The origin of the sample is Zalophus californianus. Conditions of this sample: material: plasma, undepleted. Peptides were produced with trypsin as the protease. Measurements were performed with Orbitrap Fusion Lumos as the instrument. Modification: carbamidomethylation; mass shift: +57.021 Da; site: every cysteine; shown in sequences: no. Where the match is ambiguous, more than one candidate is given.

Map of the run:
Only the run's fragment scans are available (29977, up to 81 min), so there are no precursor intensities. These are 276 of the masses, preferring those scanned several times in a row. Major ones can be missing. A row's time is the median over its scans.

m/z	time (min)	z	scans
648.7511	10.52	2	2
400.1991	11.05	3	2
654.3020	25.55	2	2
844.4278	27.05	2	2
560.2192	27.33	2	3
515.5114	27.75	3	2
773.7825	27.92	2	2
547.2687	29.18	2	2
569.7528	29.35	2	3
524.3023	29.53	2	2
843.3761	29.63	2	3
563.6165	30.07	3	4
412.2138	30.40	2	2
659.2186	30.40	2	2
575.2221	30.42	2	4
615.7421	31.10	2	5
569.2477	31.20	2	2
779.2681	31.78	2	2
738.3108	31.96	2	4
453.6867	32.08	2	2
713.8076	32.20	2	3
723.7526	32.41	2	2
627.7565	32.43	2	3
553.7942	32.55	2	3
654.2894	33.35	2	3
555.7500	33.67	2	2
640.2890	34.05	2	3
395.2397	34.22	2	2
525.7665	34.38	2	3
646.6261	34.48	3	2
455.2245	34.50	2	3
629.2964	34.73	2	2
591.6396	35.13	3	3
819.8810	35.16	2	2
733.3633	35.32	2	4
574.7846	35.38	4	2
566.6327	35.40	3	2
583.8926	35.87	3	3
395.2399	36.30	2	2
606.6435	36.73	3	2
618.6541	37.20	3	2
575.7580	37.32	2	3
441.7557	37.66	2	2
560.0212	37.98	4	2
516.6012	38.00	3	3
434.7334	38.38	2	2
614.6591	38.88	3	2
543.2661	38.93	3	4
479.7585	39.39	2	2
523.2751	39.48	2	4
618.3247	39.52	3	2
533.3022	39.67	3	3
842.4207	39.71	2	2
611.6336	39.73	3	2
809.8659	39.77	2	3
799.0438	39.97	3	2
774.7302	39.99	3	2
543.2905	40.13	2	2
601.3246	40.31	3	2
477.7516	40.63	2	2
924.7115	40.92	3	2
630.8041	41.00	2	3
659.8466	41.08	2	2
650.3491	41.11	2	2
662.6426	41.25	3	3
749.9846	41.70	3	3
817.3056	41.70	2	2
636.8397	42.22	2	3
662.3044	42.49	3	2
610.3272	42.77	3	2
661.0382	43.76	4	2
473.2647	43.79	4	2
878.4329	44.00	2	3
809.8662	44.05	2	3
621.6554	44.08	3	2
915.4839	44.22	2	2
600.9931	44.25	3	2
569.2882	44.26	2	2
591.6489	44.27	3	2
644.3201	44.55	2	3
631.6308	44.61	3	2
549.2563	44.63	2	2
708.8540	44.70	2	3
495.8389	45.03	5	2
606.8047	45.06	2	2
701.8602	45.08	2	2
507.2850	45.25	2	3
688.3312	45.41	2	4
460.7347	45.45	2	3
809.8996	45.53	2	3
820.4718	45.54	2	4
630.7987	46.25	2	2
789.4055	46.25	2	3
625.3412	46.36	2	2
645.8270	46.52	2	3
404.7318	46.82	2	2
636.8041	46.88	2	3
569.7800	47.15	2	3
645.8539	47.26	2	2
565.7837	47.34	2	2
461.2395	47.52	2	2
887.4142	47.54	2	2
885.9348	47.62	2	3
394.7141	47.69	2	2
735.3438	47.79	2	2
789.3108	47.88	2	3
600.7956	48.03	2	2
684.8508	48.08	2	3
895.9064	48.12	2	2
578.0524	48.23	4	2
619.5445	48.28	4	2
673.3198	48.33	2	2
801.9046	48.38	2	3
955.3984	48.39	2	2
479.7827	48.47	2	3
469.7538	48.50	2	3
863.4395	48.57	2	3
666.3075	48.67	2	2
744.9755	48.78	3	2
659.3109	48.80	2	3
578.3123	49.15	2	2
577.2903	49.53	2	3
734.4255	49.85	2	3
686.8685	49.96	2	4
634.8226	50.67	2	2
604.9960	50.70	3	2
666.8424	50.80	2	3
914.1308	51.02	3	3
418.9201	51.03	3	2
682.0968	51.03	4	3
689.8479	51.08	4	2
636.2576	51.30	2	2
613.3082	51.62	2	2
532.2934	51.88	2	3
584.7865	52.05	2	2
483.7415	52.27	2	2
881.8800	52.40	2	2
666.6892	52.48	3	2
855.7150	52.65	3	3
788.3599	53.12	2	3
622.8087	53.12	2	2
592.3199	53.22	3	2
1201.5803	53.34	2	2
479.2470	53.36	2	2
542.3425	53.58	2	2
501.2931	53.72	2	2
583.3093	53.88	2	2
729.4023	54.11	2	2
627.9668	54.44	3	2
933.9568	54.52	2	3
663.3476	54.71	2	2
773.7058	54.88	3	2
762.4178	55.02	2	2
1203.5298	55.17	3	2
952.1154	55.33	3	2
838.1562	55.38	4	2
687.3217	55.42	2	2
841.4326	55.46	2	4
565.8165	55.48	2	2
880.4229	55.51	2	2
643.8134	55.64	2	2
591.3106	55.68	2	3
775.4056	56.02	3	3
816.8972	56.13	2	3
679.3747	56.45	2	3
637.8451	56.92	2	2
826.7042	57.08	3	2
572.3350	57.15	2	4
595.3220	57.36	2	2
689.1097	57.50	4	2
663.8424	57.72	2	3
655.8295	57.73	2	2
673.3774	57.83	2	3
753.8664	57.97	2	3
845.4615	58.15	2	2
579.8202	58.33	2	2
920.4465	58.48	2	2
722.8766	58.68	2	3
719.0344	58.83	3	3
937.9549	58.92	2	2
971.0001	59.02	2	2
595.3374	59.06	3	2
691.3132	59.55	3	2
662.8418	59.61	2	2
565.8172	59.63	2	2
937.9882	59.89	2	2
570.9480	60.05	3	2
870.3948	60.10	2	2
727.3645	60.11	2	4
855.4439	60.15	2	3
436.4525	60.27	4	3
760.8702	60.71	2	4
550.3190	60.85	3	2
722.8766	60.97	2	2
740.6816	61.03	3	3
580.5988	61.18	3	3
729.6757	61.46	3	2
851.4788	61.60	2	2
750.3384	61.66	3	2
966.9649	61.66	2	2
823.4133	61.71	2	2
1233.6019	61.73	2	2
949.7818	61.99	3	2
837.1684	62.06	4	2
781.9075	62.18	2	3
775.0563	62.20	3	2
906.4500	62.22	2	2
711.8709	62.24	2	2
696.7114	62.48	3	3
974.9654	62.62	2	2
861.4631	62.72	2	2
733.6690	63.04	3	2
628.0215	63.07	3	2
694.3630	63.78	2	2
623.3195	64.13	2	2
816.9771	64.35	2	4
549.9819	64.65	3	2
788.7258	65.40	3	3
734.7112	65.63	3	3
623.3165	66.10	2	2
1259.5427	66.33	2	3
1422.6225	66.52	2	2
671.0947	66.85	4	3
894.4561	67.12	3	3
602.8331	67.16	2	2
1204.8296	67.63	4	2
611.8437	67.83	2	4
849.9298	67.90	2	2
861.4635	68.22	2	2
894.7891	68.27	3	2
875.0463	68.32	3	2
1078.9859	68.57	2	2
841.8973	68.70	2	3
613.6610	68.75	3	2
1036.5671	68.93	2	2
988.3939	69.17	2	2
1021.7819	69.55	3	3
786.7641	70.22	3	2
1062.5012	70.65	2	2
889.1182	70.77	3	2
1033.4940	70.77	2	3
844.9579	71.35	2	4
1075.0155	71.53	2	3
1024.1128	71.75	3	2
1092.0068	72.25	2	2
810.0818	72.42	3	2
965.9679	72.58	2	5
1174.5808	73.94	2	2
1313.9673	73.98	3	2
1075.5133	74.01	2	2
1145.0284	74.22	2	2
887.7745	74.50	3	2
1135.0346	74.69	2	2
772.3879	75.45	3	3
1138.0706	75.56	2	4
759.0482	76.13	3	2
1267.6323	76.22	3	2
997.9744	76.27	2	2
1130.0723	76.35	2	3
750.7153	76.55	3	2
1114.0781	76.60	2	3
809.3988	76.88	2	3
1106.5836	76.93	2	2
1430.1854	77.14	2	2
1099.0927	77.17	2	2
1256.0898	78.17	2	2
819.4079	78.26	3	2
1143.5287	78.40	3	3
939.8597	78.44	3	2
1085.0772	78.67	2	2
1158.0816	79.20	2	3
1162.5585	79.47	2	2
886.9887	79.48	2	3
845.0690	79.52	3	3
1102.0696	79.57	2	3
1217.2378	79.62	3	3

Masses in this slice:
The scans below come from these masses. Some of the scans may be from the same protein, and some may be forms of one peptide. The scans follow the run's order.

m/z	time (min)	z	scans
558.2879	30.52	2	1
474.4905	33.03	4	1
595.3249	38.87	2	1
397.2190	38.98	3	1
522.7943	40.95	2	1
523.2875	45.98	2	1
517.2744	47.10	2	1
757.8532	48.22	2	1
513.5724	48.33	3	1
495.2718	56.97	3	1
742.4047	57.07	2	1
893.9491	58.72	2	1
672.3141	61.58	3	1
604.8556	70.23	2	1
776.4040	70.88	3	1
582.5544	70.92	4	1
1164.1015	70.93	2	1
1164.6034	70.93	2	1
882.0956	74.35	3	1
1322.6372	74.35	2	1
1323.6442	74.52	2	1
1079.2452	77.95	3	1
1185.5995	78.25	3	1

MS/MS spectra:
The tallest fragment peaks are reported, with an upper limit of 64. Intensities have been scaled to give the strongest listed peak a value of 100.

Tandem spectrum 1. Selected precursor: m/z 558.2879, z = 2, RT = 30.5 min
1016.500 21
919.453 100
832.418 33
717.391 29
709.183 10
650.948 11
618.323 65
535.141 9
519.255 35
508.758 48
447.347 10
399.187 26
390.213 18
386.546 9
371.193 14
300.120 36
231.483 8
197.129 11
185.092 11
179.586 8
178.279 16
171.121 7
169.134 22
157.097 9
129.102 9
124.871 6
Annotated peaks: [(157.10, "int PS-CO"), (169.13, "a2"), (185.09, "int PS"), (197.13, "b2"), (300.12, "int PSD"), (371.19, "a4"), (390.21, "y4"), (399.19, "b4"), (508.76, "y10²⁺"), (519.26, "y5"), (618.32, "y6"), (717.39, "y7"), (832.42, "y8"), (919.45, "y9"), (1016.50, "y10")]
Leading candidate: VPSDVVEGSAR
Certainty: almost certain, 99%
Other contenders: none in contention

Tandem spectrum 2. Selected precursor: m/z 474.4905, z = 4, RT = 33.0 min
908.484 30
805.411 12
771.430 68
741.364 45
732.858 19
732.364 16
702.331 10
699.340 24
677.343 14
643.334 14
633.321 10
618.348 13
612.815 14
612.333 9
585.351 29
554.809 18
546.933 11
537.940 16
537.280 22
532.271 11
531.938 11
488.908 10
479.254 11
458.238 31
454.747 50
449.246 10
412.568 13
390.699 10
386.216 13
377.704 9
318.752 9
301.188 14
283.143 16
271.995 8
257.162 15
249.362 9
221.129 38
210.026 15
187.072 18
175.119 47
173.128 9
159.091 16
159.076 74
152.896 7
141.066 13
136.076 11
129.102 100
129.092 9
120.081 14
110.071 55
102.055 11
Annotated peaks: [(102.06, "imm(E)"), (110.07, "imm(H)"), (129.10, "y1-H2O"), (159.08, "a2"), (159.09, "imm(W)"), (187.07, "b2"), (301.19, "y3"), (377.70, "y6-NH3²⁺"), (386.22, "y6²⁺"), (454.75, "y7²⁺"), (537.28, "y13³⁺"), (554.81, "y9²⁺"), (585.35, "y5"), (732.36, "y12-H2O²⁺"), (741.36, "y12²⁺"), (771.43, "y6"), (805.41, "y13²⁺"), (908.48, "y7")]
Leading candidate: DAVKEEDSIHWQRPGK
Certainty: almost certain, 99%
Other contenders: none in contention

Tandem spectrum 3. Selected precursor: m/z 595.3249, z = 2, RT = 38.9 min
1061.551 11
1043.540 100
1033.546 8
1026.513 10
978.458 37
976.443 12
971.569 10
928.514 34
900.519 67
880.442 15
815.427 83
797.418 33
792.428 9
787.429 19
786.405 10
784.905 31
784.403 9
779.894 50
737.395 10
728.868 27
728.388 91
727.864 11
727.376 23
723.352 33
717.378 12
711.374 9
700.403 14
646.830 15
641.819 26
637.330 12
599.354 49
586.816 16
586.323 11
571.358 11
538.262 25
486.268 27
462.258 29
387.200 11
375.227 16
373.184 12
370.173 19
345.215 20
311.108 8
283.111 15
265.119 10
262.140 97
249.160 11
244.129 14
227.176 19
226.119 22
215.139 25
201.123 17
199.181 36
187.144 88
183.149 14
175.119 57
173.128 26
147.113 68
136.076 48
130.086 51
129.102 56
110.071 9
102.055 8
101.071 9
Annotated peaks: [(102.06, "imm(E)"), (129.10, "y1-H2O"), (130.09, "y1-NH3"), (147.11, "y1"), (173.13, "int SL-CO"), (199.18, "int LL-CO"), (201.12, "int SL"), (227.18, "int LL"), (244.13, "y2-H2O"), (262.14, "y2"), (373.18, "b3"), (375.23, "y3"), (462.26, "y4"), (486.27, "b4"), (571.36, "a5"), (586.32, "precursor-H2O²⁺"), (586.82, "precursor-NH3²⁺"), (599.35, "b5"), (711.37, "b6-NH3"), (787.43, "a7"), (797.42, "b7-H2O"), (815.43, "b7"), (900.52, "a8"), (928.51, "b8"), (1026.51, "b9-NH3"), (1033.55, "y9"), (1043.54, "b9")]
Leading candidate: RSELLESLDK
Certainty: almost certain, 99%
Other contenders: none in contention

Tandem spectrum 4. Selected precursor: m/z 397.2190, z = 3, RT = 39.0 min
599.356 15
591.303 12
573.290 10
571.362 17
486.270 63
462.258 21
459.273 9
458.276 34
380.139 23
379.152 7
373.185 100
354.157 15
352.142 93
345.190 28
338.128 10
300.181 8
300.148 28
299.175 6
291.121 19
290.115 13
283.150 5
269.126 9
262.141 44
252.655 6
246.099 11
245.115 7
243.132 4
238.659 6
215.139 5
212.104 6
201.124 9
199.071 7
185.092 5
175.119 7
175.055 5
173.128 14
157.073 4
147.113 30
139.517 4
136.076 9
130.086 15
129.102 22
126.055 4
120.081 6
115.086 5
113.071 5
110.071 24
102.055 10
Same neutral mass as scan 3, in a different charge state and at about the same time. Shared peaks include scan 3's b3, b4, b5, y1, y2 and y4.
Annotated peaks: [(102.06, "imm(E)"), (129.10, "y1-H2O"), (130.09, "y1-NH3"), (147.11, "y1"), (173.13, "int SL-CO"), (201.12, "int SL"), (245.12, "y2-NH3"), (262.14, "y2"), (300.18, "b5²⁺"), (345.19, "a3"), (373.19, "b3"), (458.28, "a4"), (462.26, "y4"), (486.27, "b4"), (571.36, "a5"), (573.29, "y5-H2O"), (591.30, "y5"), (599.36, "b5")]
Leading candidate: RSELLESLDK
Certainty: almost certain, 99%
Other contenders: none in contention

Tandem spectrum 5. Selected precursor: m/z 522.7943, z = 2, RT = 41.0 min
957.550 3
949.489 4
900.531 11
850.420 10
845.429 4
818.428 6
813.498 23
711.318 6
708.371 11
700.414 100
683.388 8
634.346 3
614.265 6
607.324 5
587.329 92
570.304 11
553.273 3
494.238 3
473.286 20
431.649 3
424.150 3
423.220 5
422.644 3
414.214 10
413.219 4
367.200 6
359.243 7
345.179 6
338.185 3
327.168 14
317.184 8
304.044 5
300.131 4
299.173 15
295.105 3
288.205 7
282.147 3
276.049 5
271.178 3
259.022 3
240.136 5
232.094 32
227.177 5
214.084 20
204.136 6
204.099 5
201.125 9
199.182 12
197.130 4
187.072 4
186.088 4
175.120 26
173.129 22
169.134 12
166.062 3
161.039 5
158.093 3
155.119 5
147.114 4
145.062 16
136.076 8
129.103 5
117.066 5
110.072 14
Annotated peaks: [(117.07, "a2"), (145.06, "b2"), (158.09, "y1-NH3"), (175.12, "y1"), (186.09, "int NA"), (199.18, "int LL-CO"), (204.10, "a3"), (214.08, "b3-H2O"), (227.18, "int LL"), (232.09, "b3"), (271.18, "y2-NH3"), (288.21, "y2"), (299.17, "int NAI"), (300.13, "int NNA"), (317.18, "a4"), (327.17, "b4-H2O"), (345.18, "b4"), (359.24, "y3"), (413.22, "int LNNA"), (473.29, "y4"), (570.30, "y5-NH3"), (587.33, "y5"), (683.39, "y6-NH3"), (700.41, "y6"), (813.50, "y7"), (900.53, "y8"), (957.55, "y9")]
Leading candidate: SGSLLNNAIR
Certainty: almost certain, 99%
Other contenders: none in contention
Probably co-isolated: SLHTLFGDR [z=2] - b2 201.13, b3 338.19, y4 494.24, y5 607.32, y6 708.37, y7 845.43

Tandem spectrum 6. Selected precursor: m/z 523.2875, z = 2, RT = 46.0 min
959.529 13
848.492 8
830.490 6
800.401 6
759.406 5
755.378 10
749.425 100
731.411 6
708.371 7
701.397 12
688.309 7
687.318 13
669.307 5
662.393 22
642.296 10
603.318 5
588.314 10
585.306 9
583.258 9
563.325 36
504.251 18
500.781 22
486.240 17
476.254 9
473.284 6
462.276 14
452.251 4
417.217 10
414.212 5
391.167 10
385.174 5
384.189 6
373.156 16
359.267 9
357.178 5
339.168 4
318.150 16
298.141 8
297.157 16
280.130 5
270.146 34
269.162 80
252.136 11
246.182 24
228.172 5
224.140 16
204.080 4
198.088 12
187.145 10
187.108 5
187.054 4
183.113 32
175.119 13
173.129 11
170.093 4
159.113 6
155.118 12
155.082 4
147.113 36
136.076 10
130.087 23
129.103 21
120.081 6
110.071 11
Against scan 5, this peptide measures about 0.99 Da heavier. The peaks in common include that scan's y1 and y4. Shifted by that mass: that scan's y5 to 588.31, y6 to 701.40.
Annotated peaks: [(175.12, "y1"), (473.28, "y4"), (588.31, "y5"), (701.40, "y6")]
Leading candidate: SGSLLN(+0.98)NAIR
Certainty: more likely than not, 80%
Other contenders: none in contention

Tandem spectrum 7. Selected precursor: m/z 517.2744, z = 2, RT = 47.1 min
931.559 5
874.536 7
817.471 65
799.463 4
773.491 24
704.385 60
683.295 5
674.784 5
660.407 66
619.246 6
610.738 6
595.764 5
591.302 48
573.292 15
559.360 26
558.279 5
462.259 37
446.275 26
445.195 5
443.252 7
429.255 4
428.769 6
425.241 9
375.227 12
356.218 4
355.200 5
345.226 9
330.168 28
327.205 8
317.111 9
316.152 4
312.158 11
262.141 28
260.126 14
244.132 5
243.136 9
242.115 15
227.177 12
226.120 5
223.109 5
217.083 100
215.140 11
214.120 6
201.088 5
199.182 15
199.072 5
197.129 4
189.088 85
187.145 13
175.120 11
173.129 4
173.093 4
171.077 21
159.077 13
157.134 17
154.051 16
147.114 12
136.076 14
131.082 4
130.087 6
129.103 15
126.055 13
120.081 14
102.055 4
Against scan 4, the neutral mass is about 156.10 Da lighter. Shared peaks include that scan's y1, y2, y4 and y5. Moved by the same mass: that scan's b3 to 217.08 (b2 here), b4 to 330.17 (b3 here), b5 to 443.25 (b4 here).
Annotated peaks: [(102.06, "imm(E)"), (129.10, "y1-H2O"), (130.09, "y1-NH3"), (147.11, "y1"), (189.09, "a2"), (199.07, "b2-H2O"), (199.18, "int LL-CO"), (215.14, "int EL-CO"), (217.08, "b2"), (227.18, "int LL"), (243.14, "int EL"), (244.13, "y2-H2O"), (262.14, "y2"), (312.16, "b3-H2O"), (316.15, "int SLD"), (330.17, "b3"), (356.22, "int ELL"), (375.23, "y3"), (425.24, "b4-H2O"), (443.25, "b4"), (445.20, "int ESLD"), (462.26, "y4"), (573.29, "y5-H2O"), (591.30, "y5"), (704.39, "y6"), (799.46, "y7-H2O"), (817.47, "y7")]
Leading candidate: SELLESLDK
Certainty: almost certain, 99%
Other contenders: none in contention

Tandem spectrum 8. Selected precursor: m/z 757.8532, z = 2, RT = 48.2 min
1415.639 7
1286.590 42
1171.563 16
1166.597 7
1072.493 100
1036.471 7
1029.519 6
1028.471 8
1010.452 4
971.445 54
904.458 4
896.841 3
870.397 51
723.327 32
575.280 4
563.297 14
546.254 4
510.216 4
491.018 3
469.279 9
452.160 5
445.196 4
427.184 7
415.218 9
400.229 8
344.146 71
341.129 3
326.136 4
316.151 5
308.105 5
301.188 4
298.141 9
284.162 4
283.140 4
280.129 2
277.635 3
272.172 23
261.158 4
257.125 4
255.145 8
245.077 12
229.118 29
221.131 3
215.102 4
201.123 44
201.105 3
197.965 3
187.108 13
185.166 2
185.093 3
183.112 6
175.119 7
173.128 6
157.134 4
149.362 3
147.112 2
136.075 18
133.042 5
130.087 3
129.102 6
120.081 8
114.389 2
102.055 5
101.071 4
Annotated peaks: [(101.07, "imm(Q)"), (102.06, "imm(E)"), (120.08, "imm(F)"), (133.04, "imm(C(cam))"), (136.08, "imm(Y)"), (175.12, "y1"), (187.11, "int DV-CO"), (201.12, "a2"), (215.10, "int DV"), (229.12, "b2"), (245.08, "int ED"), (255.15, "y2-NH3"), (272.17, "y2"), (308.11, "int FC"), (316.15, "a3"), (326.14, "b3-H2O"), (344.15, "b3"), (400.23, "y3"), (427.18, "y6-NH3²⁺"), (445.20, "int EDVT"), (452.16, "int CYQ"), (563.30, "y4"), (723.33, "y5"), (870.40, "y6"), (971.45, "y7"), (1072.49, "y8"), (1171.56, "y9"), (1286.59, "y10"), (1415.64, "y11")]
Leading candidate: VEDVTTFCYQPR
Certainty: almost certain, 99%
Other contenders: none in contention

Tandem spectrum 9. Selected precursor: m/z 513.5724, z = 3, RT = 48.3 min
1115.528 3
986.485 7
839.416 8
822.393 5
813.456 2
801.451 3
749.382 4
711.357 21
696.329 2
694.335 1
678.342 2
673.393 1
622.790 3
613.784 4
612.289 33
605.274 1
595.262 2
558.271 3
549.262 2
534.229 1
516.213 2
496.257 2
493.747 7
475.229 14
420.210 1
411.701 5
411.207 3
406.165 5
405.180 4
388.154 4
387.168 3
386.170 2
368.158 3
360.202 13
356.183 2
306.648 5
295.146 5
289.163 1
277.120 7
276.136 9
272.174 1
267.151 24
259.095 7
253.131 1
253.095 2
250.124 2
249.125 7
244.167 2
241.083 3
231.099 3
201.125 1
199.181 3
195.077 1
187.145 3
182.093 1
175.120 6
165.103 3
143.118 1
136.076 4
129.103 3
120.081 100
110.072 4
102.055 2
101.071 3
Annotated peaks: [(101.07, "imm(Q)"), (102.06, "imm(E)"), (110.07, "imm(H)"), (120.08, "imm(F)"), (175.12, "y1"), (231.10, "int EE-CO"), (241.08, "int EE-H2O"), (249.13, "int FE-CO"), (253.10, "int HD"), (259.10, "int EE"), (267.15, "a2"), (276.14, "int FQ"), (277.12, "int FE"), (289.16, "y2"), (295.15, "b2"), (306.65, "y5²⁺"), (356.18, "y6²⁺"), (360.20, "y3"), (387.17, "int EFQ-H2O"), (388.15, "int FEE-H2O"), (405.18, "int EFQ"), (406.17, "int FEE"), (411.21, "y7-H2O²⁺"), (411.70, "y7-NH3²⁺"), (420.21, "y7²⁺"), (475.23, "y4"), (493.75, "y8²⁺"), (549.26, "y9-H2O²⁺"), (558.27, "y9²⁺"), (595.26, "y5-NH3"), (612.29, "y5"), (613.78, "y10-H2O²⁺"), (622.79, "y10²⁺"), (694.34, "y6-NH3"), (696.33, "y11²⁺"), (711.36, "y6"), (822.39, "y7-NH3"), (839.42, "y7"), (986.49, "y8"), (1115.53, "y9")]
Leading candidate: FFEEFQVHDANR
Certainty: almost certain, 99%
Other contenders: none in contention

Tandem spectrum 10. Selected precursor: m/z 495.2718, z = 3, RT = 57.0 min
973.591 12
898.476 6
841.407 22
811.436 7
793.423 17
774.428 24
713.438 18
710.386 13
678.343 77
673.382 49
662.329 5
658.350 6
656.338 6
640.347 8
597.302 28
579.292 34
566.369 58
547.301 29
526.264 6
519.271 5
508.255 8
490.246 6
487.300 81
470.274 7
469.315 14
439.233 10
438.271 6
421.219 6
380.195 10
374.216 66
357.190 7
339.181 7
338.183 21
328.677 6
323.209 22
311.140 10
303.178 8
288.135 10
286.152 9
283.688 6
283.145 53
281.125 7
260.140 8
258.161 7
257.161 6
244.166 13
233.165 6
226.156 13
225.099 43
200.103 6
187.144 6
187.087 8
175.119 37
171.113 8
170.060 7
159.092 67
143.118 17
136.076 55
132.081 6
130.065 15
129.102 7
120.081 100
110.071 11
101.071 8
Annotated peaks: [(101.07, "imm(Q)"), (110.07, "imm(H)"), (159.09, "imm(W)"), (175.12, "y1"), (200.10, "int AQ"), (225.10, "b2"), (260.14, "int TW-CO"), (286.15, "y2-NH3"), (288.14, "int TW"), (303.18, "y2"), (328.68, "y5-NH3²⁺"), (338.18, "b3"), (357.19, "y3-NH3"), (374.22, "y3"), (421.22, "b4-H2O"), (439.23, "b4"), (470.27, "y4-NH3"), (487.30, "y4"), (508.26, "b5-H2O"), (526.26, "b5"), (579.29, "b6-H2O"), (597.30, "b6"), (673.38, "y5"), (710.39, "b7"), (774.43, "y6"), (793.42, "b8-H2O"), (811.44, "b8")]
Leading candidate: SHITSALTWLAQR
Certainty: almost certain, 99%
Other contenders: none in contention

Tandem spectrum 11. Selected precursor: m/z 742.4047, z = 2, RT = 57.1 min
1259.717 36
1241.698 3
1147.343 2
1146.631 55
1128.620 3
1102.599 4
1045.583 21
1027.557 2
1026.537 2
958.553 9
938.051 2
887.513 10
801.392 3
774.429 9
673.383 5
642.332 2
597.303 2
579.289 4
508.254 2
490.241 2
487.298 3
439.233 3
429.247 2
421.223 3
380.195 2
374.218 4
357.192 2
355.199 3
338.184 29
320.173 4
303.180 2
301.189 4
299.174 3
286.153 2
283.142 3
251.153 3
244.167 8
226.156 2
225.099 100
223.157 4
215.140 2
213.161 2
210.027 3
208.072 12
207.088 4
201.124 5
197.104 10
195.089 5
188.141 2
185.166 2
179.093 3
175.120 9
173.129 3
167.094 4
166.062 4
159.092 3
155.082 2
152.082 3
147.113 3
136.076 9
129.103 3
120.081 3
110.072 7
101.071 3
The same neutral mass as scan 10, in a different charge state and at about the same time. Recurring here: scan 10's b4, b6, y1, y2, y3, y4, y5 and y6.
Annotated peaks: [(101.07, "imm(Q)"), (110.07, "imm(H)"), (159.09, "imm(W)"), (175.12, "y1"), (197.10, "a2"), (207.09, "b2-H2O"), (215.14, "int IT"), (223.16, "int HI-CO"), (225.10, "b2"), (251.15, "int HI"), (286.15, "y2-NH3"), (303.18, "y2"), (320.17, "b3-H2O"), (338.18, "b3"), (357.19, "y3-NH3"), (374.22, "y3"), (421.22, "b4-H2O"), (439.23, "b4"), (487.30, "y4"), (508.25, "b5-H2O"), (579.29, "b6-H2O"), (597.30, "b6"), (673.38, "y5"), (774.43, "y6"), (887.51, "y7"), (958.55, "y8"), (1045.58, "y9"), (1128.62, "y10-H2O"), (1146.63, "y10"), (1241.70, "y11-H2O"), (1259.72, "y11")]
Leading candidate: SHITSALTWLAQR
Certainty: almost certain, 99%
Other contenders: none in contention

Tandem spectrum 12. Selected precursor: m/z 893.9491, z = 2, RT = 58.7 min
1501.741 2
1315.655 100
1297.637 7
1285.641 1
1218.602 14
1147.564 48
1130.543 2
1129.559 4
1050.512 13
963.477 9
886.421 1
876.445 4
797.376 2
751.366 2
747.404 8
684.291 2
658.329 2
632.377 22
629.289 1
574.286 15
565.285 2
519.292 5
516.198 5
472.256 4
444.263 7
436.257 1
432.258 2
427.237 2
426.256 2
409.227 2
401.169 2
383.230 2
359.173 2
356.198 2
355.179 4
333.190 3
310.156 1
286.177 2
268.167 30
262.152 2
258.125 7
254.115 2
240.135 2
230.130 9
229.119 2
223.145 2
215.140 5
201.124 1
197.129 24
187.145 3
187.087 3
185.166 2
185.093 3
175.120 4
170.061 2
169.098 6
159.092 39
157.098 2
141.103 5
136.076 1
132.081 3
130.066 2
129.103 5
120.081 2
Annotated peaks: [(141.10, "int PA-CO"), (157.10, "int PS-CO"), (159.09, "imm(W)"), (169.10, "int PA"), (175.12, "y1"), (185.09, "int PS"), (187.15, "a2"), (197.13, "b2-H2O"), (201.12, "int LS"), (215.14, "b2"), (229.12, "int DL"), (230.13, "int AW-CO"), (258.13, "int AW"), (262.15, "y2"), (268.17, "b3-H2O"), (286.18, "b3"), (333.19, "y3"), (355.18, "int AWP"), (359.17, "int TAW"), (401.17, "int PSSE"), (432.26, "y4"), (444.26, "a4"), (472.26, "b4"), (516.20, "int PSSED"), (519.29, "y5"), (565.29, "y11-H2O²⁺"), (574.29, "y11²⁺"), (632.38, "y6"), (658.33, "y13²⁺"), (747.40, "y7"), (751.37, "y14²⁺"), (876.45, "y8"), (963.48, "y9"), (1050.51, "y10"), (1129.56, "y11-H2O"), (1130.54, "y11-NH3"), (1147.56, "y11"), (1218.60, "y12"), (1297.64, "y13-H2O"), (1315.66, "y13"), (1501.74, "y14")]
Leading candidate: LTAWPAPSSEDLSVASR
Certainty: almost certain, 99%
Other contenders: none in contention

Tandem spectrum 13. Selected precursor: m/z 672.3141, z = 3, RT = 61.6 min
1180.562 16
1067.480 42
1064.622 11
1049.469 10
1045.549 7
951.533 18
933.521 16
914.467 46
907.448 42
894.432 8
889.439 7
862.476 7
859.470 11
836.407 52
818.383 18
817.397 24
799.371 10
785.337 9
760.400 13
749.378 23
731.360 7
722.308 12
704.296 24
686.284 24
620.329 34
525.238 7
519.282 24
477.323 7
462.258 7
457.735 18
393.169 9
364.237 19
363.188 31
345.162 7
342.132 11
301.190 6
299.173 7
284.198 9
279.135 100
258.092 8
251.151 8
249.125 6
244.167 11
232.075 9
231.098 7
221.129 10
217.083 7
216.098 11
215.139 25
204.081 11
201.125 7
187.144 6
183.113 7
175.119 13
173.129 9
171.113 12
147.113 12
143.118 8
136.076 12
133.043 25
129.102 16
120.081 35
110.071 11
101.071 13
Annotated peaks: [(120.08, "imm(F)"), (129.10, "y1-H2O"), (133.04, "imm(C(cam))"), (147.11, "y1"), (187.14, "int TL-CO"), (204.08, "int CA-CO"), (215.14, "int TL"), (216.10, "int NT"), (217.08, "int SE"), (221.13, "int TF-CO"), (231.10, "a2"), (232.08, "int CA"), (249.13, "int TF"), (342.13, "b3-H2O"), (345.16, "int LCA"), (363.19, "y3"), (462.26, "y4"), (519.28, "y5"), (525.24, "y10-H2O²⁺"), (620.33, "y6"), (704.30, "b6-H2O"), (722.31, "b6"), (731.36, "y7-H2O"), (749.38, "y7"), (818.38, "y8-H2O"), (836.41, "y8"), (889.44, "y9-H2O"), (907.45, "y9"), (1049.47, "y10-H2O"), (1067.48, "y10"), (1180.56, "y11")]
Leading candidate: EETFNTLLCASETGVSEK
Certainty: almost certain, 99%
Other contenders: none in contention

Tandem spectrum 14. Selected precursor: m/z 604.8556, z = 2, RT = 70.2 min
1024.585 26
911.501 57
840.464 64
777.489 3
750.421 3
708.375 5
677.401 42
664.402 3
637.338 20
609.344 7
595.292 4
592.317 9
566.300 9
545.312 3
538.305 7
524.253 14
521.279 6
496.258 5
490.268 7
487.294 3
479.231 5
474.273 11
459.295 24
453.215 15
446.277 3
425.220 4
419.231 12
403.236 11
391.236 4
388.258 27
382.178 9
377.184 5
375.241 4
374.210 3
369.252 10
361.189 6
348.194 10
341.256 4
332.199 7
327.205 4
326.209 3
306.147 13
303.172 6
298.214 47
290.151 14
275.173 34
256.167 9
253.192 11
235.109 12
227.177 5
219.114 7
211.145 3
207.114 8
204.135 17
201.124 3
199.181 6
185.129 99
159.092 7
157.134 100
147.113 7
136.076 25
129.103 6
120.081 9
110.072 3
Annotated peaks: [(120.08, "imm(F)"), (129.10, "y1-H2O"), (136.08, "imm(Y)"), (147.11, "y1"), (157.13, "a2"), (185.13, "b2"), (199.18, "int LL-CO"), (204.14, "y2"), (207.11, "int AY-CO"), (219.11, "int AF"), (227.18, "int LL"), (235.11, "int AY"), (256.17, "int ALA"), (275.17, "y3"), (290.15, "int AFA"), (298.21, "b3"), (306.15, "int AYA"), (332.20, "int FAL"), (341.26, "a4"), (348.19, "int LAY"), (369.25, "b4"), (382.18, "int YAF"), (388.26, "y4"), (403.24, "int AFAL"), (419.23, "int LAYA"), (453.22, "int AYAF"), (459.30, "y5"), (677.40, "y7"), (750.42, "b7"), (840.46, "y8"), (911.50, "y9"), (1024.59, "y10")]
Leading candidate: ALLAYAFALAGK
Certainty: almost certain, 99%
Other contenders: none in contention

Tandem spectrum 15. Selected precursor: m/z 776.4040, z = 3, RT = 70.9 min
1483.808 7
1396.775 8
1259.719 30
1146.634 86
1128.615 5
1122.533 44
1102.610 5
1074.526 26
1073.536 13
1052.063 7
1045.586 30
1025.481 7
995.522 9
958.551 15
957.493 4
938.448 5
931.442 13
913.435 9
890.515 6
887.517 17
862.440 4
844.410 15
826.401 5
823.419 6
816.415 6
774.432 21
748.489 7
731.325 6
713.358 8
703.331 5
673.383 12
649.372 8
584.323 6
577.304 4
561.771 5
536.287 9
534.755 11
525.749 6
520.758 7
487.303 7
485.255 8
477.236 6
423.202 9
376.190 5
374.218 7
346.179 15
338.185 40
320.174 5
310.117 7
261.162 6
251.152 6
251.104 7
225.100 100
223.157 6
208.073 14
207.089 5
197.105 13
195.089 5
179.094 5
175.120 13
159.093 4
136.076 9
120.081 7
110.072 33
Compared with scan 11, the neutral mass is about 843.40 Da heavier. The peaks in common include that scan's y4, y5, y6, y7, y8, y9, y10 and y11.
Annotated peaks: [(110.07, "imm(H)"), (120.08, "imm(F)"), (159.09, "imm(W)"), (175.12, "y1"), (197.11, "a2"), (207.09, "b2-H2O"), (223.16, "int HI-CO"), (225.10, "b2"), (251.15, "int HI"), (261.16, "int IF"), (320.17, "b3-H2O"), (338.19, "b3"), (374.22, "y3"), (376.19, "int FVE"), (485.26, "b4"), (487.30, "y4"), (525.75, "b9-H2O²⁺"), (534.76, "b9²⁺"), (584.32, "b5"), (673.38, "y5"), (774.43, "y6"), (816.42, "a7"), (826.40, "b7-H2O"), (844.41, "b7"), (887.52, "y7"), (913.44, "b8-H2O"), (931.44, "b8"), (958.55, "y8"), (995.52, "y17²⁺"), (1045.59, "y9"), (1052.06, "y18²⁺"), (1128.62, "y10-H2O"), (1146.63, "y10"), (1259.72, "y11"), (1396.78, "y12"), (1483.81, "y13")]
Leading candidate: SHIFVEMSHITSALTWLAQR
Certainty: almost certain, 99%
Other contenders: none in contention
Probably co-isolated: DGHIILQLNSIPSDEFLCVR [z=3] - b3 310.12, b4 423.20, b5 536.29, b6 649.37, y6 823.42, b8 890.52, y7 938.45, y8 1025.48, y9 1122.53

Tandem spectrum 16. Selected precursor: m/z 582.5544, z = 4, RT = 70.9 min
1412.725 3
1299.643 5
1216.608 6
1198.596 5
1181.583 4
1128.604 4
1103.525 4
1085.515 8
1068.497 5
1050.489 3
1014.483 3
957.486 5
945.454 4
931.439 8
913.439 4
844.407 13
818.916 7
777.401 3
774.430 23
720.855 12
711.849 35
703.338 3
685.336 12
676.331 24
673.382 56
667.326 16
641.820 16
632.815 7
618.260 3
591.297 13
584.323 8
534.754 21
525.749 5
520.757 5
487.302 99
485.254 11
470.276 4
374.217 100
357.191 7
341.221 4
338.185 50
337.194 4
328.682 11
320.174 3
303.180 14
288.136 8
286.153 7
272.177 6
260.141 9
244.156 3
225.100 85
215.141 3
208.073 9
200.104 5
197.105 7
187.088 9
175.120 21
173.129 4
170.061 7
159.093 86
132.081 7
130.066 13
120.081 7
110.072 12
The same neutral mass as scan 15, at another charge and at about the same time. The peaks in common include scan 15's b7, b8, b9²⁺, y1, y3, y4, y5 and y6.
Annotated peaks: [(110.07, "imm(H)"), (120.08, "imm(F)"), (159.09, "imm(W)"), (175.12, "y1"), (197.11, "a2"), (200.10, "int AQ"), (215.14, "int IT"), (225.10, "b2"), (244.16, "y4²⁺"), (260.14, "int TW-CO"), (286.15, "y2-NH3"), (288.14, "int TW"), (303.18, "y2"), (320.17, "b3-H2O"), (328.68, "y5-NH3²⁺"), (337.19, "y5²⁺"), (338.19, "b3"), (357.19, "b6²⁺"), (374.22, "y3"), (470.28, "y4-NH3"), (485.25, "b4"), (487.30, "y4"), (525.75, "b9-H2O²⁺"), (534.75, "b9²⁺"), (584.32, "b5"), (591.30, "b10²⁺"), (632.82, "b11-H2O²⁺"), (641.82, "b11²⁺"), (673.38, "y5"), (676.33, "b12-H2O²⁺"), (685.34, "b12²⁺"), (711.85, "b13-H2O²⁺"), (720.86, "b13²⁺"), (774.43, "y6"), (777.40, "b14²⁺"), (818.92, "b15-H2O²⁺"), (844.41, "b7"), (931.44, "b8"), (1050.49, "b9-H2O"), (1068.50, "b9"), (1181.58, "b10")]
Leading candidate: SHIFVEMSHITSALTWLAQR
Certainty: almost certain, 99%
Other contenders: none in contention

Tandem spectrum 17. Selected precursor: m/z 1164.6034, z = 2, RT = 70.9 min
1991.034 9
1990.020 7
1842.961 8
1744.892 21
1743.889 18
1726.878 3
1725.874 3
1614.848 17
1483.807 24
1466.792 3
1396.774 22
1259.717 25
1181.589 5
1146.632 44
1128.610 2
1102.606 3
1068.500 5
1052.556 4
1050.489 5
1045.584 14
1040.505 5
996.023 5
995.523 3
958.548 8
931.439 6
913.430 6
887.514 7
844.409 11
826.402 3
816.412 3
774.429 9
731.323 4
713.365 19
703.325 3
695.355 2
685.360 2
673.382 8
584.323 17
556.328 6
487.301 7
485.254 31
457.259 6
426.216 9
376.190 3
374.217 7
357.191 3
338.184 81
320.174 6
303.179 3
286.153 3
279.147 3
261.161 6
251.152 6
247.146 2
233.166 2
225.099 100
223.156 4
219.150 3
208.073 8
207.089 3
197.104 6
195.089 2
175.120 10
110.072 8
Annotated peaks: [(110.07, "imm(H)"), (175.12, "y1"), (197.10, "a2"), (207.09, "b2-H2O"), (219.15, "int FV-CO"), (223.16, "int HI-CO"), (225.10, "b2"), (233.17, "int IF-CO"), (247.15, "int FV"), (251.15, "int HI"), (261.16, "int IF"), (286.15, "y2-NH3"), (303.18, "y2"), (320.17, "b3-H2O"), (338.18, "b3"), (357.19, "y3-NH3"), (374.22, "y3"), (376.19, "int FVE"), (457.26, "a4"), (485.25, "b4"), (487.30, "y4"), (556.33, "a5"), (584.32, "b5"), (673.38, "y5"), (695.36, "b6-H2O"), (713.37, "b6"), (774.43, "y6"), (816.41, "a7"), (826.40, "b7-H2O"), (844.41, "b7"), (887.51, "y7"), (913.43, "b8-H2O"), (931.44, "b8"), (958.55, "y8"), (995.52, "y17²⁺"), (996.02, "y17²⁺ 13C"), (1040.51, "a9"), (1045.58, "y9"), (1050.49, "b9-H2O"), (1068.50, "b9"), (1146.63, "y10"), (1181.59, "b10"), (1259.72, "y11"), (1396.77, "y12"), (1466.79, "y13-NH3"), (1483.81, "y13"), (1614.85, "y14"), (1725.87, "y15-H2O"), (1726.88, "y15-NH3"), (1743.89, "y15"), (1744.89, "y15 13C"), (1842.96, "y16"), (1990.02, "y17"), (1991.03, "y17 13C")]
Leading candidate: SHIFVEMSHITSALTWLAQR picked at isotope +1
Certainty: almost certain, 99%
Other contenders: none in contention

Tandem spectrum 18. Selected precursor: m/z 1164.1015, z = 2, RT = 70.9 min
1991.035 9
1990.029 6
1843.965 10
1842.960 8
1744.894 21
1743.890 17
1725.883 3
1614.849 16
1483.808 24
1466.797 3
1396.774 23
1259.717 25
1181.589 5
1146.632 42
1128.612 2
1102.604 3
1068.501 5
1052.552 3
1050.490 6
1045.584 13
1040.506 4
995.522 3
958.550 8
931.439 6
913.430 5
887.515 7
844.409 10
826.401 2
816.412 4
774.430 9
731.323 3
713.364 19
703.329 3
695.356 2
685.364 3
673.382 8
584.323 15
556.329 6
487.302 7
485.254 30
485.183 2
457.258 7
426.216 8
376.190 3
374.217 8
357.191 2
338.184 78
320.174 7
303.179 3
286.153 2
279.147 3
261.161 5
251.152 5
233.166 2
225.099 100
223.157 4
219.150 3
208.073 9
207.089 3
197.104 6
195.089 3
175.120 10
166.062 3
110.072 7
Same neutral mass as scan 16, at another charge and at about the same time. The peaks in common include that scan's b9, b10, y1, y2, y3, y4, y5 and y6.
Annotated peaks: [(110.07, "imm(H)"), (175.12, "y1"), (197.10, "a2"), (207.09, "b2-H2O"), (223.16, "int HI-CO"), (225.10, "b2"), (233.17, "int IF-CO"), (251.15, "int HI"), (261.16, "int IF"), (286.15, "y2-NH3"), (303.18, "y2"), (320.17, "b3-H2O"), (338.18, "b3"), (357.19, "y3-NH3"), (374.22, "y3"), (376.19, "int FVE"), (457.26, "a4"), (485.18, "int EMSH"), (485.25, "b4"), (487.30, "y4"), (556.33, "a5"), (584.32, "b5"), (673.38, "y5"), (695.36, "b6-H2O"), (713.36, "b6"), (774.43, "y6"), (816.41, "a7"), (826.40, "b7-H2O"), (844.41, "b7"), (887.52, "y7"), (913.43, "b8-H2O"), (931.44, "b8"), (958.55, "y8"), (995.52, "y17²⁺"), (1040.51, "a9"), (1045.58, "y9"), (1050.49, "b9-H2O"), (1068.50, "b9"), (1128.61, "y10-H2O"), (1146.63, "y10"), (1181.59, "b10"), (1259.72, "y11"), (1396.77, "y12"), (1483.81, "y13"), (1614.85, "y14"), (1725.88, "y15-H2O"), (1743.89, "y15"), (1744.89, "y15 13C"), (1842.96, "y16"), (1843.97, "y16 13C"), (1990.03, "y17"), (1991.04, "y17 13C")]
Leading candidate: SHIFVEMSHITSALTWLAQR
Certainty: almost certain, 99%
Other contenders: none in contention

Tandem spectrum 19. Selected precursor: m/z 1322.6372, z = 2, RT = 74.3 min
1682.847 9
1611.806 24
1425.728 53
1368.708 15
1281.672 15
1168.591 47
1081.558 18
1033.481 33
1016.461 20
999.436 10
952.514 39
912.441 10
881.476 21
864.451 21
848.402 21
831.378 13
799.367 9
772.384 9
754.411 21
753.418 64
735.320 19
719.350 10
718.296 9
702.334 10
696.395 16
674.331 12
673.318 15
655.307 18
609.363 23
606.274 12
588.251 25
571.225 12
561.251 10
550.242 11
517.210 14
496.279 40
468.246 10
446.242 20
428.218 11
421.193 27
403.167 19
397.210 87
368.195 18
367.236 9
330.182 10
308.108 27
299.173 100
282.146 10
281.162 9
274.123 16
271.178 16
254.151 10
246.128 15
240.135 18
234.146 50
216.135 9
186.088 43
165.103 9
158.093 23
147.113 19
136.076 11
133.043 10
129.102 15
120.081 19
Annotated peaks: [(120.08, "imm(F)"), (129.10, "y1-H2O"), (133.04, "imm(C(cam))"), (136.08, "imm(Y)"), (147.11, "y1"), (158.09, "a2"), (186.09, "b2"), (216.14, "y2-H2O"), (234.15, "y2"), (246.13, "int CL-CO"), (271.18, "a3"), (274.12, "int CL"), (281.16, "b3-H2O"), (282.15, "b3-NH3"), (299.17, "b3"), (308.11, "int FC"), (397.21, "y3"), (403.17, "int CLE"), (421.19, "int LFC"), (428.22, "int LENA"), (446.24, "b4"), (496.28, "y4"), (517.21, "int CLEN"), (606.27, "b5"), (609.36, "y5"), (696.40, "y6"), (702.33, "b6-NH3"), (753.42, "y7"), (831.38, "b7-NH3"), (848.40, "b7"), (864.45, "y8-NH3"), (881.48, "y8"), (952.51, "y9"), (1016.46, "b9-NH3"), (1033.48, "b9"), (1081.56, "y10"), (1168.59, "y11"), (1281.67, "y12"), (1368.71, "y13"), (1425.73, "y14"), (1611.81, "y15"), (1682.85, "y16")]
Leading candidate: NALFCLENAWGSISEAQGSLVYSK
Certainty: almost certain, 99%
Other contenders: none in contention

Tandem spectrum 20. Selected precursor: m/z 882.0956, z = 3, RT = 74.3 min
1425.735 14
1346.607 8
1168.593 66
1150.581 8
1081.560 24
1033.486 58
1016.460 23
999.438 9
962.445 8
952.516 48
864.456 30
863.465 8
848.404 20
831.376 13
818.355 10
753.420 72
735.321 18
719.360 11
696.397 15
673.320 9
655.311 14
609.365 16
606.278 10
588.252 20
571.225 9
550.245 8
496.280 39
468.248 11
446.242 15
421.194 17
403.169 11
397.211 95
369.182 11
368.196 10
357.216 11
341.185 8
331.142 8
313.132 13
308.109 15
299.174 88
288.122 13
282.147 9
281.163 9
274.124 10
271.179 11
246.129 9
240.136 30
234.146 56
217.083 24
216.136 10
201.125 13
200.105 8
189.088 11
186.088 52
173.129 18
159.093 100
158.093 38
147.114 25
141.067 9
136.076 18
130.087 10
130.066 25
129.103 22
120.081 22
Same neutral mass as scan 19, in a different charge state and at about the same time. The peaks in common include scan 19's y4, y5, y6, y7, y9, y10, y11 and y14.
Annotated peaks: [(120.08, "imm(F)"), (129.10, "y1-H2O"), (130.09, "y1-NH3"), (136.08, "imm(Y)"), (147.11, "y1"), (158.09, "a2"), (159.09, "imm(W)"), (173.13, "int SI-CO"), (186.09, "b2"), (189.09, "int SE-CO"), (200.11, "int AQ"), (201.13, "int SI"), (216.14, "y2-H2O"), (217.08, "int SE"), (234.15, "y2"), (246.13, "int CL-CO"), (271.18, "a3"), (274.12, "int CL"), (281.16, "b3-H2O"), (282.15, "b3-NH3"), (288.12, "int SEA"), (299.17, "b3"), (308.11, "int FC"), (313.13, "int WGS-H2O"), (331.14, "int WGS"), (357.22, "int GSLV"), (397.21, "y3"), (403.17, "int CLE"), (421.19, "int LFC"), (446.24, "b4"), (468.25, "y9-NH3²⁺"), (496.28, "y4"), (606.28, "b5"), (609.37, "y5"), (696.40, "y6"), (719.36, "b6"), (753.42, "y7"), (831.38, "b7-NH3"), (848.40, "b7"), (863.47, "y8-H2O"), (864.46, "y8-NH3"), (952.52, "y9"), (962.45, "b8"), (1016.46, "b9-NH3"), (1033.49, "b9"), (1081.56, "y10"), (1150.58, "y11-H2O"), (1168.59, "y11"), (1425.74, "y14")]
Leading candidate: NALFCLENAWGSISEAQGSLVYSK
Certainty: almost certain, 99%
Other contenders: none in contention

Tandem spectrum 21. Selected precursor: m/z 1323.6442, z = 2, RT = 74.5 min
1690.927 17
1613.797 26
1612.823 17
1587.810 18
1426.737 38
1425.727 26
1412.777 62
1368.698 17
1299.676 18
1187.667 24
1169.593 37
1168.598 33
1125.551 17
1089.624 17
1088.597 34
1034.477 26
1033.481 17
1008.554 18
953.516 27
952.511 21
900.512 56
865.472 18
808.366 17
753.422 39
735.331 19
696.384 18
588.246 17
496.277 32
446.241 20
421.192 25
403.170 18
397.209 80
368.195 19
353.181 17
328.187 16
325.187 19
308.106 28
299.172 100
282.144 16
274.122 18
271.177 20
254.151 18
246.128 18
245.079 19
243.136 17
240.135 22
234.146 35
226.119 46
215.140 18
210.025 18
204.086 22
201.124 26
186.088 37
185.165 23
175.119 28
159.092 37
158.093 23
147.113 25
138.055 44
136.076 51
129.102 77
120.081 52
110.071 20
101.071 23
Annotated peaks: [(101.07, "imm(Q)"), (120.08, "imm(F)"), (129.10, "y1-H2O"), (136.08, "imm(Y)"), (147.11, "y1"), (158.09, "a2"), (159.09, "imm(W)"), (186.09, "b2"), (234.15, "y2"), (271.18, "a3"), (282.14, "b3-NH3"), (299.17, "b3"), (397.21, "y3"), (421.19, "int LFC"), (446.24, "b4"), (496.28, "y4"), (753.42, "y7"), (952.51, "y9"), (953.52, "y9 13C"), (1033.48, "b9"), (1034.48, "b9 13C"), (1168.60, "y11"), (1169.59, "y11 13C"), (1368.70, "y13"), (1425.73, "y14"), (1426.74, "y14 13C")]
Leading candidate: NALFCLENAWGSISEAQGSLVYSK picked at isotope +2
Certainty: almost certain, 99%
Other contenders: none in contention

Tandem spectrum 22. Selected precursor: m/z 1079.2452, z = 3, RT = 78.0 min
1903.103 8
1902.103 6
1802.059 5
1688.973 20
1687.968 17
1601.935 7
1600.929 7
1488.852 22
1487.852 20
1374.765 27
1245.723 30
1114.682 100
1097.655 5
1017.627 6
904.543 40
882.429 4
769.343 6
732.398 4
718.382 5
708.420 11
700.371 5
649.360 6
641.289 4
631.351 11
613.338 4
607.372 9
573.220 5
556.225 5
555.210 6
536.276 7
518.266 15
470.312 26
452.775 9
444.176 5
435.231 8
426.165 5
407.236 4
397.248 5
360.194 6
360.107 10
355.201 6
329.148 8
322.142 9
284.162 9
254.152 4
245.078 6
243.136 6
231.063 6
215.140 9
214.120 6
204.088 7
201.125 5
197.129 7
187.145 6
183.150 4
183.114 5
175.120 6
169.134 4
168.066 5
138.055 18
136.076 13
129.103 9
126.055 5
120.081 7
Annotated peaks: [(136.08, "imm(Y)"), (169.13, "int PV-CO"), (175.12, "y1"), (183.11, "int LS-H2O"), (187.15, "int LT-CO"), (197.13, "int PV"), (201.13, "int LS"), (214.12, "b3"), (215.14, "int LT"), (231.06, "int DD"), (243.14, "int EL"), (245.08, "int DE"), (322.14, "int SAY"), (329.15, "b4"), (360.11, "int DDE"), (426.17, "b5-H2O"), (444.18, "b5"), (452.78, "y8²⁺"), (470.31, "y4"), (555.21, "b6-H2O"), (573.22, "b6"), (607.37, "y5"), (708.42, "y6"), (769.34, "b8-H2O"), (882.43, "b9-H2O"), (904.54, "y8"), (1017.63, "y9"), (1097.66, "y10-NH3"), (1114.68, "y10"), (1245.72, "y11"), (1374.77, "y12"), (1487.85, "y13"), (1488.85, "y13 13C"), (1600.93, "y14"), (1601.94, "y14 13C"), (1687.97, "y15"), (1688.97, "y15 13C"), (1902.10, "y17"), (1903.10, "y17 13C")]
Leading candidate: GGVDDELTLSAYITISLLEMPLPVTHPVVR
Certainty: almost certain, 99%
Other contenders: none in contention

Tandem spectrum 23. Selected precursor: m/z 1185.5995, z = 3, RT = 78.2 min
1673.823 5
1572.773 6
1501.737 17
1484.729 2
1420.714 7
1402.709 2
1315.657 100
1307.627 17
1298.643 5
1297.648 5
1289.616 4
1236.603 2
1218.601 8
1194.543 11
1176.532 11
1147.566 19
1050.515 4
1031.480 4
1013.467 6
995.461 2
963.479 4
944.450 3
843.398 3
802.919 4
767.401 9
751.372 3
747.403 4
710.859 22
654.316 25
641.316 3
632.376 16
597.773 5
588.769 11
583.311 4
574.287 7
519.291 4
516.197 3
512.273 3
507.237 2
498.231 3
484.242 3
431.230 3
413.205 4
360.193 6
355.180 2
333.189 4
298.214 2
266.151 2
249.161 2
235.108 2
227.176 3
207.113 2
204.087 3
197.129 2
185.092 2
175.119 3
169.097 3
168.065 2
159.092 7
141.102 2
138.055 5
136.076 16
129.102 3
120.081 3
Annotated peaks: [(136.08, "imm(Y)"), (141.10, "a2"), (159.09, "imm(W)"), (169.10, "b2"), (175.12, "y1"), (185.09, "int PS"), (207.11, "int AY-CO"), (227.18, "int LL"), (235.11, "int AY"), (266.15, "int PAP"), (298.21, "int LLA"), (333.19, "y3"), (355.18, "int AWP"), (413.21, "int PSVE"), (484.24, "b5"), (512.27, "int PSVEV"), (516.20, "int PSSED"), (519.29, "y5"), (574.29, "y11²⁺"), (583.31, "b6"), (632.38, "y6"), (641.32, "int PSVEVE"), (747.40, "y7"), (751.37, "y14²⁺"), (843.40, "b8"), (944.45, "b9"), (963.48, "y9"), (1013.47, "b10-H2O"), (1031.48, "b10"), (1050.52, "y10"), (1147.57, "y11"), (1176.53, "b11-H2O"), (1194.54, "b11"), (1218.60, "y12"), (1289.62, "b12-H2O"), (1297.65, "y13-H2O"), (1298.64, "y13-H2O 13C"), (1307.63, "b12"), (1315.66, "y13"), (1402.71, "b13-H2O"), (1420.71, "b13"), (1501.74, "y14"), (1572.77, "y15"), (1673.82, "y16")]
Leading candidate: APSVEVEMTSYLLLAYLTAWPAPSSEDLSVASR picked at isotope +1
Certainty: almost certain, 98%
Other contenders: none in contention

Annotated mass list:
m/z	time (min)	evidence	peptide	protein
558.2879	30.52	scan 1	VPSDVVEGSAR	Pregnancy zone protein-like isoform X1 (A0A6J2D000)
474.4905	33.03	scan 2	DAVKEEDSIHWQRPGK	Pregnancy zone protein-like isoform X1 (A0A6J2D000)
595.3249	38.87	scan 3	RSELLESLDK	Pregnancy zone protein-like isoform X1 (A0A6J2D000)
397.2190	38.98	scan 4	RSELLESLDK	Pregnancy zone protein-like isoform X1 (A0A6J2D000)
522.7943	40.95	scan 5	SGSLLNNAIR	Pregnancy zone protein-like isoform X1 (A0A6J2D000)
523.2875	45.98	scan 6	SGSLLN(+0.98)NAIR (uncertain)	Pregnancy zone protein-like isoform X1 (A0A6J2D000), if the peptide is right
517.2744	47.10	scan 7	SELLESLDK	Pregnancy zone protein-like isoform X1 (A0A6J2D000)
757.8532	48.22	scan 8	VEDVTTFCYQPR	Pregnancy zone protein-like isoform X1 (A0A6J2D000)
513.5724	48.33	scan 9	FFEEFQVHDANR	Pregnancy zone protein-like isoform X1 (A0A6J2D000)
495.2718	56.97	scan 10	SHITSALTWLAQR	Pregnancy zone protein-like isoform X1 (A0A6J2D000)
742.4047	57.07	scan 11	SHITSALTWLAQR	Pregnancy zone protein-like isoform X1 (A0A6J2D000)
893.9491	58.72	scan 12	LTAWPAPSSEDLSVASR	Pregnancy zone protein-like isoform X1 (A0A6J2D000)
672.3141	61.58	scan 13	EETFNTLLCASETGVSEK	Pregnancy zone protein-like isoform X1 (A0A6J2D000)
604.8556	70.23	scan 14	ALLAYAFALAGK	Pregnancy zone protein-like isoform X1 (A0A6J2D000)
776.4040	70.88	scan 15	SHIFVEMSHITSALTWLAQR	Pregnancy zone protein-like isoform X1 (A0A6J2D000)
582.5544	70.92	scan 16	SHIFVEMSHITSALTWLAQR	Pregnancy zone protein-like isoform X1 (A0A6J2D000)
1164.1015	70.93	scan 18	SHIFVEMSHITSALTWLAQR	Pregnancy zone protein-like isoform X1 (A0A6J2D000)
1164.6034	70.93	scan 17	SHIFVEMSHITSALTWLAQR picked at isotope +1	Pregnancy zone protein-like isoform X1 (A0A6J2D000)
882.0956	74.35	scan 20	NALFCLENAWGSISEAQGSLVYSK	Pregnancy zone protein-like isoform X1 (A0A6J2D000)
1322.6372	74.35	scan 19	NALFCLENAWGSISEAQGSLVYSK	Pregnancy zone protein-like isoform X1 (A0A6J2D000)
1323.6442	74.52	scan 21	NALFCLENAWGSISEAQGSLVYSK picked at isotope +2	Pregnancy zone protein-like isoform X1 (A0A6J2D000)
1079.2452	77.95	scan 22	GGVDDELTLSAYITISLLEMPLPVTHPVVR	Pregnancy zone protein-like isoform X1 (A0A6J2D000)
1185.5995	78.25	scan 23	APSVEVEMTSYLLLAYLTAWPAPSSEDLSVASR picked at isotope +1	Pregnancy zone protein-like isoform X1 (A0A6J2D000)

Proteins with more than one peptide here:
- Scans 1, 2, 3, 4, 5, 7, 8, 9, 10, 11, 12, 13, 14, 15, 16, 17, 18, 19, 20, 21, 22 and 23: 15 peptides of Pregnancy zone protein-like isoform X1 (LOC113922136, A0A6J2D000). These scans cover residues 915-932, 937-947, 1056-1075, 1085-1160, 1164-1234 and 1287-1298 of its 1478 residues. Scan 6 may belong here too.